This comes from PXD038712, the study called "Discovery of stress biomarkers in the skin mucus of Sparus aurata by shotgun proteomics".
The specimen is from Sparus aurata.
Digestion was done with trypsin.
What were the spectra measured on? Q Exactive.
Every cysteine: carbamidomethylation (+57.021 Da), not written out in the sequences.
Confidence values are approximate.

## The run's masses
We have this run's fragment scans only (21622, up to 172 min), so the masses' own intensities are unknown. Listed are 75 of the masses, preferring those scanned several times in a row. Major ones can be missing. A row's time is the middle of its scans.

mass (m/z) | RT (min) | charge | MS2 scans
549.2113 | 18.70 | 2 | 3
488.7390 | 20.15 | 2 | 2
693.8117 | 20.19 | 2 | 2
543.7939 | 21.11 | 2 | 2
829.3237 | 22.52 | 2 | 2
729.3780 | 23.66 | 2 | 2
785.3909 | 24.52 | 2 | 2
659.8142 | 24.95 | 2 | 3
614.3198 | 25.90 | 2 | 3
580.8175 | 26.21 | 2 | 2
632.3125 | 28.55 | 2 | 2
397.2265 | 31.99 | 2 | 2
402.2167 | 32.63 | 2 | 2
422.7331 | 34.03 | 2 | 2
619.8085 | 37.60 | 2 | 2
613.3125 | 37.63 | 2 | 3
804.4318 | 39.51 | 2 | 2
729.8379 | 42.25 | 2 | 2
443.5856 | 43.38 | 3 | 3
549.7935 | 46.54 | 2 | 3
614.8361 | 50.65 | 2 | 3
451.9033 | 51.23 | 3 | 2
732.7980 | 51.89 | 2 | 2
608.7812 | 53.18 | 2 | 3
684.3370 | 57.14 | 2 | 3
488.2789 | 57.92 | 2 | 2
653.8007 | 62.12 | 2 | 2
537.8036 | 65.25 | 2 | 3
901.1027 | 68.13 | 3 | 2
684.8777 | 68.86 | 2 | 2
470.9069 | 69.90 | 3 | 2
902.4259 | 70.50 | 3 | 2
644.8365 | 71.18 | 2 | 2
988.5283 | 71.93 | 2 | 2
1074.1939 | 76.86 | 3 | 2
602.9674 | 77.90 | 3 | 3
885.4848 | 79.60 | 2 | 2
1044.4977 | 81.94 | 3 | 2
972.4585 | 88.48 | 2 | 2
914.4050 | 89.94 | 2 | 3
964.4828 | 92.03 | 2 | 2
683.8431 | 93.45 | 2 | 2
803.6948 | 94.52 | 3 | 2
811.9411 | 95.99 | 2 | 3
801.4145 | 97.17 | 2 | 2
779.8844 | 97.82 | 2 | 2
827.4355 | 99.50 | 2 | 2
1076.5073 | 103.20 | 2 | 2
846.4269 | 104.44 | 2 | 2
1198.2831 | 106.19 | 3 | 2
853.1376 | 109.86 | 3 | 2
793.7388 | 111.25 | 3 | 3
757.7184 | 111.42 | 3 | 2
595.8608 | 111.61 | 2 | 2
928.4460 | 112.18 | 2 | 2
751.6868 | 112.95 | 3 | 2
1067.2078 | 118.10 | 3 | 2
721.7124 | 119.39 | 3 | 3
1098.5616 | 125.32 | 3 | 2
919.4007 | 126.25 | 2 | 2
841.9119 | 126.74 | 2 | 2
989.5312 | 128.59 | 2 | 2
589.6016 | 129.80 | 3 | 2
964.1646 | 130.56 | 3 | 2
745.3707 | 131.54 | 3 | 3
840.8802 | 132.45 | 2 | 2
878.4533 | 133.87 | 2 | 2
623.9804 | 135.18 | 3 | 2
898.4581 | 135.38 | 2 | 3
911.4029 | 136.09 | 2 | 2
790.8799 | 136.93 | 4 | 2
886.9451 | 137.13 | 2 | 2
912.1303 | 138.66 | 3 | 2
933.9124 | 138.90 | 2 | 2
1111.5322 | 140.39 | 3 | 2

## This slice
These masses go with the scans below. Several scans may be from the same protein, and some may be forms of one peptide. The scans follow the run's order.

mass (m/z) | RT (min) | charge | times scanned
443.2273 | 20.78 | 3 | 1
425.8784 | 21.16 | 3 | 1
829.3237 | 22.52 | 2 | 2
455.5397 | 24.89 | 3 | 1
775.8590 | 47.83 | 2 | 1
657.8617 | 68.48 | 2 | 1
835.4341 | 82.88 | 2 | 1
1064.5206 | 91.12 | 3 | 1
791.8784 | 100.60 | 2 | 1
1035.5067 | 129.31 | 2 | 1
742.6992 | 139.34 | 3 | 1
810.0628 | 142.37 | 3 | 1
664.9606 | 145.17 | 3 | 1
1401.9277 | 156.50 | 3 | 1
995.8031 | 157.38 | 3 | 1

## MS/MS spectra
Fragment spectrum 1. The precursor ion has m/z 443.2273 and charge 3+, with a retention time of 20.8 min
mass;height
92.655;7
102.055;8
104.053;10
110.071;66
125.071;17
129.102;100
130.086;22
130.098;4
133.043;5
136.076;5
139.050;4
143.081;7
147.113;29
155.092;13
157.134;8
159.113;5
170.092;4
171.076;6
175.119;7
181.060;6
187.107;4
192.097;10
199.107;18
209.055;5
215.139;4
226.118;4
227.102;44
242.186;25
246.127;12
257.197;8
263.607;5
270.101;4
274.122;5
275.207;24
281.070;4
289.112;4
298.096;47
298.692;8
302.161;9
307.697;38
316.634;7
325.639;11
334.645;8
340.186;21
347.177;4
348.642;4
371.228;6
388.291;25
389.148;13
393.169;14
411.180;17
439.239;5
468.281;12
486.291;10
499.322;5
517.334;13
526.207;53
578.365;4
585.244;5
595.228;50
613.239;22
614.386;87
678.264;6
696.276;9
Interpretation: HCLDSTPELKK, confident, 99%
Source protein: Glutathione S-transferase omega (GSTO1, A0A671WJM6)
Fragment annotation:
- E immonium, 102.055
- H immonium, 110.071
- y1-18, 129.102
- y1-17, 130.086
- C(cam) immonium, 133.043
- y1, 147.113
- int TP, 199.107
- int PE, 227.102
- int LK, 242.186
- int CL-28, 246.127
- y2-18, 257.197
- b4^2, 263.607
- a2, 270.101
- int CL, 274.122
- y2, 275.207
- b2, 298.096
- y5-18^2, 298.692
- y5^2, 307.697
- int PEL, 340.186
- b6-18^2, 348.642
- int ELK, 371.228
- y3, 388.291
- int CLD, 389.148
- b3-18, 393.169
- b3, 411.180
- int PELK, 468.281
- y4-18, 499.322
- y4, 517.334
- b4, 526.207
- a5, 585.244
- b5-18, 595.228
- b5, 613.239
- y5, 614.386
- b6-18, 696.276

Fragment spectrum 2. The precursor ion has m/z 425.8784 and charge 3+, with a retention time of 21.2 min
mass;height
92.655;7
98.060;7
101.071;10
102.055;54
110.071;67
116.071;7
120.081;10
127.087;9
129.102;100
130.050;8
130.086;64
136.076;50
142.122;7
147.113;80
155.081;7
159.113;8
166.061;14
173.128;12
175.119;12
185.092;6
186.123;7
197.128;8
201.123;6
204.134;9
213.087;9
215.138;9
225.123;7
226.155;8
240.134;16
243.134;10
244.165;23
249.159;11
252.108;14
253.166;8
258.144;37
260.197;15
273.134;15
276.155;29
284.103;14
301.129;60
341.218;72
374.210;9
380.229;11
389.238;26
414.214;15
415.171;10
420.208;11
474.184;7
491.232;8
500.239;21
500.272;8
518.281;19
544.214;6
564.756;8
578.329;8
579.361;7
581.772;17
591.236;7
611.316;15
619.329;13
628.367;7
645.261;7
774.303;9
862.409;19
Interpretation: LYHNETEIEK, confident, 99%
Source protein: Structural maintenance of chromosomes protein (SMC1A, A0A671XB76)
Fragment annotation:
- E immonium, 102.055
- H immonium, 110.071
- y1-18, 129.102
- y1-17, 130.086
- Y immonium, 136.076
- y1, 147.113
- int EI-28, 215.138
- int EI-18, 225.123
- int EI, 243.134
- a2, 249.159
- int HN, 252.108
- y2-18, 258.144
- int YH-28, 273.134
- y2, 276.155
- int YH, 301.129
- y3, 389.238
- b3, 414.214
- int YHN, 415.171
- int NETE, 474.184
- y8-18^2, 491.232
- y8^2, 500.239
- y4-18, 500.272
- y4, 518.281
- int YHNE, 544.214
- y9^2, 581.772
- y5, 619.329
- y7, 862.409
Probable second peptide in the scan: KPPGPTASSLPPK [z=3] - b2 226.155, y2 244.165, y3 341.218, b4 380.229, b6 578.329, y6 628.367

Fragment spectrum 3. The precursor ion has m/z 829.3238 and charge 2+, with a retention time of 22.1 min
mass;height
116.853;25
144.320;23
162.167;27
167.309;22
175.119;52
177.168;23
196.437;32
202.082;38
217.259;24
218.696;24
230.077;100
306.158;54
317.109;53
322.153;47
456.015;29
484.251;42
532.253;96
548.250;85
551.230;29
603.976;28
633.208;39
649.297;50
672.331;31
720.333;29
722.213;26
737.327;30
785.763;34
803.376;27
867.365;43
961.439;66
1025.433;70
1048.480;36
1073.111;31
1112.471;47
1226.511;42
Interpretation: NDSDNSGTM(ox)STPEMR, probable, 85% / NDSDNSGTMSTPEM(ox)R, unlikely, 15%
These differ only in where the modification sits.
Source protein: calpain-2 (U5YQL7)
Fragment annotation (best match):
- y1, 175.119
- a2, 202.082
- b2, 230.077
- y2, 306.158
- b3, 317.109
- y4, 532.253
- b6, 633.208
- y6, 720.333
- y7, 867.365
- y9-64, 961.439
- y9, 1025.433
- y10, 1112.471
- y11, 1226.511

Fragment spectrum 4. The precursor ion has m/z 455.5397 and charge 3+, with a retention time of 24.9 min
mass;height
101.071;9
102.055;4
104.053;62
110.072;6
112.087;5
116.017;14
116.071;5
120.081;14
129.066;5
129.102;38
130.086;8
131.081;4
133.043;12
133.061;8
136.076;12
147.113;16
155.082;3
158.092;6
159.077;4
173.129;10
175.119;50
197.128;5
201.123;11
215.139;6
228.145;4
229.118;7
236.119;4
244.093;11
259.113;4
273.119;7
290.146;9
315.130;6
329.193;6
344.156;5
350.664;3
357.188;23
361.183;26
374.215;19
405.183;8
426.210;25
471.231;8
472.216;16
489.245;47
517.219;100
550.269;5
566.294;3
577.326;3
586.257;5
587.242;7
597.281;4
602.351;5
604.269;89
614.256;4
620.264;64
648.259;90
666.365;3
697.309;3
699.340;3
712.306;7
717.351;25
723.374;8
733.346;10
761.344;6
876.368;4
Interpretation: RAECMLDQADR, confident, 99%
Source protein: Lymphocyte cytosolic protein 1 (L-plastin) (LCP1, A0A671TQQ4)
Fragment annotation:
- Q immonium, 101.071
- E immonium, 102.055
- M immonium, 104.053
- R-17 immonium, 112.087
- C(cam) immonium, 133.043
- y1-17, 158.092
- y1, 175.119
- int LD-28, 201.123
- b2, 228.145
- int LD, 229.118
- y4-18^2, 236.119
- int DQ, 244.093
- b4^2, 259.113
- y2-17, 273.119
- y2, 290.146
- int DQA, 315.130
- a3, 329.193
- y3-17, 344.156
- y6-17^2, 350.664
- b3, 357.188
- y3, 361.183
- y4-18, 471.231
- y4-17, 472.216
- y4, 489.245
- b4, 517.219
- y5-18, 586.257
- y5-17, 587.242
- y5, 604.269
- a5, 620.264
- b5, 648.259
- y6-18, 699.340
- y6, 717.351
- a6, 733.346
- b6, 761.344
- b7, 876.368

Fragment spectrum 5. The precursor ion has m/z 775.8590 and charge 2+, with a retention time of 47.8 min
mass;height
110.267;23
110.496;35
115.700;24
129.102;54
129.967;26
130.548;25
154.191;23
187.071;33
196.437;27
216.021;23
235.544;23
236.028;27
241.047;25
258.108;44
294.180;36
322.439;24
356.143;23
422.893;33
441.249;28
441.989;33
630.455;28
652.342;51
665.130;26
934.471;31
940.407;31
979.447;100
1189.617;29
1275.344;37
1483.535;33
Interpretation: ADAADKPDDPNFFK, probable, 90%
Source protein: glutamate dehydrogenase [NAD(P)(+)] (GLUD2, A0A671YX47)
Fragment annotation:
- y1-18, 129.102
- b2, 187.071
- b3, 258.108
- y2, 294.180
- y3, 441.249
- y5, 652.342
- y8, 979.447

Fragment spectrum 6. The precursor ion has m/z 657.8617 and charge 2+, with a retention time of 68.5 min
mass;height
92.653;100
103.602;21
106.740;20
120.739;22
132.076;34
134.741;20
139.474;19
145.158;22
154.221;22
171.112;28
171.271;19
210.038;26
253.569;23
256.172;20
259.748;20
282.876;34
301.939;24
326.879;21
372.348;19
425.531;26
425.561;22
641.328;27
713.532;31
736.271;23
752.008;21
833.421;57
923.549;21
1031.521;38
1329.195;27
Interpretation: AVLPTPGNTAAFR, probable, 90%
Source protein: Conserved oligomeric Golgi complex subunit 5 (COG5, A0A671VD51)
Fragment annotation:
- b2, 171.112
- y8, 833.421
- y10, 1031.521

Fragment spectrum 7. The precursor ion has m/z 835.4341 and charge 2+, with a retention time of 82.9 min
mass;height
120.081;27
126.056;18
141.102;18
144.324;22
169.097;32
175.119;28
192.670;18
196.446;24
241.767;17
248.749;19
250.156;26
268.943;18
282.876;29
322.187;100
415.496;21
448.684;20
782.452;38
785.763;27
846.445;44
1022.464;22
Interpretation: no peptide assigned

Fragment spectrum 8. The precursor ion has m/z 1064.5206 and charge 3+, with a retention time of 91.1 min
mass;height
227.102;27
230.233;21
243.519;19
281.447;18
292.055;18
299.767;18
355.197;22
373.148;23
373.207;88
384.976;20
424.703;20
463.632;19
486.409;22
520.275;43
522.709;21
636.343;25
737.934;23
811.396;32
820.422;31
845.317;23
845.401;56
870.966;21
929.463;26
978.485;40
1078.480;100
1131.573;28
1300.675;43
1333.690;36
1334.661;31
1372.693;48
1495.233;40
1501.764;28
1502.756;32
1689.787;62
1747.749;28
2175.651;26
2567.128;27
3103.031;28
Interpretation: TTPSSSIHPPISQPAPEEDLQSASNVFPEK selected as M+1, probable, 85%
Source protein: Pyridoxal-dependent decarboxylase domain-containing protein 1 (PDXDC1, A0A671V460)
Fragment annotation:
- int PE, 227.102
- y3-18, 355.197
- y3, 373.207
- y4, 520.275
- b8, 811.396
- y7, 820.422
- y15^2, 845.401
- y17^2, 929.463
- y9, 978.485
- b13, 1333.690
- y12, 1334.661
- b15, 1501.764
- b15 M+1, 1502.756
- y15, 1689.787

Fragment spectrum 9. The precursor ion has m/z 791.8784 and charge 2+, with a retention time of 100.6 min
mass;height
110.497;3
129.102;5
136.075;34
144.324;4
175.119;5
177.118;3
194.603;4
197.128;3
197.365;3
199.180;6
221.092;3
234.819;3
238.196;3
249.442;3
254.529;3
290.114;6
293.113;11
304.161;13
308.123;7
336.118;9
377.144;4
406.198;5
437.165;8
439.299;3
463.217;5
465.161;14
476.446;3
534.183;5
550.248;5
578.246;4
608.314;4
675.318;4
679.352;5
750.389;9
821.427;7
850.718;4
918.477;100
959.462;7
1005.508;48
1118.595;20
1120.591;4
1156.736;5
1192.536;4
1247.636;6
Interpretation: N(deam)GYELSPAAAANFTR, probable, 95%
Source protein: Proteasome subunit beta (PSMB2, A0A671UXK8)
Fragment annotation:
- Y immonium, 136.075
- y1, 175.119
- int GY, 221.092
- int YE, 293.113
- a3, 308.123
- b3, 336.118
- int YEL, 406.198
- a4, 437.165
- int GYEL, 463.217
- b4, 465.161
- a5, 550.248
- b5, 578.246
- y5, 608.314
- y6, 679.352
- y7, 750.389
- y8, 821.427
- y9, 918.477
- y10, 1005.508
- y11, 1118.595
- y12, 1247.636

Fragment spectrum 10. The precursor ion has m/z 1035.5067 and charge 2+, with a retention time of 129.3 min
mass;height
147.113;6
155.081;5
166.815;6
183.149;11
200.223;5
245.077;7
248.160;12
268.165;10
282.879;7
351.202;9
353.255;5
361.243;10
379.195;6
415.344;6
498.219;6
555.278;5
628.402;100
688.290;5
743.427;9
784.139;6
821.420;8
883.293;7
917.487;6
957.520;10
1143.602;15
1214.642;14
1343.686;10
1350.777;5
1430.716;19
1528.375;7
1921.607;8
Interpretation: DEQGPISEAWDVDPGLITK, confident, 99%
Source protein: Striatin (STRN, A0A671UC45)
Fragment annotation:
- y1, 147.113
- int GP, 155.081
- b2, 245.077
- y2, 248.160
- int GPI, 268.165
- y3, 361.243
- y6, 628.402
- y7, 743.427
- y9, 957.520
- y10, 1143.602
- y11, 1214.642
- y12, 1343.686
- y13, 1430.716

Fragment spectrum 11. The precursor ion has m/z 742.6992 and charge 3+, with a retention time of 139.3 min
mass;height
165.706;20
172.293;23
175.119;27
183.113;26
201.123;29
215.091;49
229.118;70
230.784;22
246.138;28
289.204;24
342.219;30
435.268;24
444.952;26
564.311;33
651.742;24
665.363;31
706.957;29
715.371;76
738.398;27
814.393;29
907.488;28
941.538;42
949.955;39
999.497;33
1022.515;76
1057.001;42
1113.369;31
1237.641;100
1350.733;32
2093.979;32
Interpretation: IDVDNN(deam)GFISKDELTELFR, likely, 80% / IDVDN(deam)NGFISKDELTELFR, unlikely, 15%
These differ only in where the modification sits.
Source protein: Lymphocyte cytosolic protein 1 (L-plastin) (LCP1, A0A671TQQ4)
Fragment annotation (best match):
- y1, 175.119
- a2, 201.123
- b2, 229.118
- y3, 435.268
- y4, 564.311
- y5, 665.363
- y7, 907.488
- y16^2, 949.955
- y17^2, 999.497
- y8, 1022.515
- y18^2, 1057.001
- y10, 1237.641
- y11, 1350.733

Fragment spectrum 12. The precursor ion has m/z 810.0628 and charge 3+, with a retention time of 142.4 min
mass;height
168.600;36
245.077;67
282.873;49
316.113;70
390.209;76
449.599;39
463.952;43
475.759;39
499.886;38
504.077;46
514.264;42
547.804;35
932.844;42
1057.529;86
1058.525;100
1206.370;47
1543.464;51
Interpretation: DEALTEEIDIELPENVIDGSAR, possible, 60%
Source protein: Uncharacterized protein (LOC115568978, A0A671UC62), if the peptide is right
Fragment annotation:
- b2, 245.077
- b3, 316.113
- y4, 390.209
- y10, 1057.529
- y10 M+1, 1058.525

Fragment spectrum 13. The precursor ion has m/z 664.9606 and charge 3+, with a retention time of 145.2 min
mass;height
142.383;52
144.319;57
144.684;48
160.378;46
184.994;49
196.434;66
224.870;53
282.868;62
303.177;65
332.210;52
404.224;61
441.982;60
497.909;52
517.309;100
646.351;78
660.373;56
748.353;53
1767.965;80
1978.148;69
Interpretation: SDMDTMQDYFLELTGAR, probable, 90%
Source protein: Glutaredoxin (thioltransferase) (GLRX, A0A671U4I7)
Fragment annotation:
- y3, 303.177
- y4, 404.224
- y5, 517.309
- y6, 646.351

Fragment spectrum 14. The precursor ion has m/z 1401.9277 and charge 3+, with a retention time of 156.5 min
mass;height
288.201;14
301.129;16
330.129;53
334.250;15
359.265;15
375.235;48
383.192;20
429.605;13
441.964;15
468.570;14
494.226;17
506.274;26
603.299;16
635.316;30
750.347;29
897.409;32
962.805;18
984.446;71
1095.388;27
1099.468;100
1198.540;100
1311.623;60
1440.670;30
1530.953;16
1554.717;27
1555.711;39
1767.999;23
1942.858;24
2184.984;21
Interpretation: (ac)-SAEYDNSDNGPEGMEPDGIIESNWNEIVDSFDEMSLR, probable, 90%
Source protein: RNA helicase (LOC115589498, A0A671XKQ0)
Fragment annotation:
- y2, 288.201
- int NW, 301.129
- b3, 330.129
- y3, 375.235
- int PDGI, 383.192
- y4, 506.274
- y5, 635.316
- y6, 750.347
- y7, 897.409
- y8, 984.446
- b10, 1095.388
- y9, 1099.468
- y10, 1198.540
- y11, 1311.623
- y12, 1440.670
- y13, 1554.717
- y13 M+1, 1555.711

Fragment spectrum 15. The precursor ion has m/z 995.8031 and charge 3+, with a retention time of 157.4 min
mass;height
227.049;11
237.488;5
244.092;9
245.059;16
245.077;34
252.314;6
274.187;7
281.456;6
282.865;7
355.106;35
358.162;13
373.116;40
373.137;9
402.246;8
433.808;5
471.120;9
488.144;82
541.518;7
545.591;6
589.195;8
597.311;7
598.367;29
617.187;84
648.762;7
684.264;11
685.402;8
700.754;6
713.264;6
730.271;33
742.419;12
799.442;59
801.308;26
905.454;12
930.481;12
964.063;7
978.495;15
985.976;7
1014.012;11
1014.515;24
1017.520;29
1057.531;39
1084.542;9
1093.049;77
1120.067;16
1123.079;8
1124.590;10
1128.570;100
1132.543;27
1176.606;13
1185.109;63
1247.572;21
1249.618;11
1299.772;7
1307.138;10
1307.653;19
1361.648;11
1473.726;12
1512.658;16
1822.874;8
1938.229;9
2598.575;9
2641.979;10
Interpretation: no reliable match

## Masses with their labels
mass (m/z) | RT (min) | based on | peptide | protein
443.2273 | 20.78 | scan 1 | HCLDSTPELKK | GSTO1
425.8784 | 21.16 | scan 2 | LYHNETEIEK | SMC1A
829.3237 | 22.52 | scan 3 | NDSDNSGTM(ox)STPEMR (site uncertain) | calpain-2 (U5YQL7)
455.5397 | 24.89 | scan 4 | RAECMLDQADR | LCP1
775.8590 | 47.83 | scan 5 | ADAADKPDDPNFFK | GLUD2
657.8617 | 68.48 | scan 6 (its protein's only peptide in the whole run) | AVLPTPGNTAAFR | COG5 (rests on one peptide)
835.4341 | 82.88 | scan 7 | unknown | -
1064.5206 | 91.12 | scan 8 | TTPSSSIHPPISQPAPEEDLQSASNVFPEK selected as M+1 | PDXDC1
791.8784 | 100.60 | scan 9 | N(deam)GYELSPAAAANFTR | PSMB2
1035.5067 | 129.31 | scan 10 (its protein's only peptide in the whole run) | DEQGPISEAWDVDPGLITK | STRN (rests on one peptide)
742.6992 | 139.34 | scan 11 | IDVDNN(deam)GFISKDELTELFR (site uncertain) | LCP1
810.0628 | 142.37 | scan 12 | DEALTEEIDIELPENVIDGSAR (uncertain) | Uncharacterized protein (A0A671UC62), if the peptide is right
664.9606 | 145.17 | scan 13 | SDMDTMQDYFLELTGAR | GLRX
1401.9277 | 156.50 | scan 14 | (ac)-SAEYDNSDNGPEGMEPDGIIESNWNEIVDSFDEMSLR | RNA helicase (A0A671XKQ0)
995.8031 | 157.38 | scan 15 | unknown | -

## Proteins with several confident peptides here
- Scans 4 and 11: 2 peptides of Lymphocyte cytosolic protein 1 (L-plastin) (LCP1, A0A671TQQ4). These scans cover residues 22-40 and 327-337 of its 508 residues.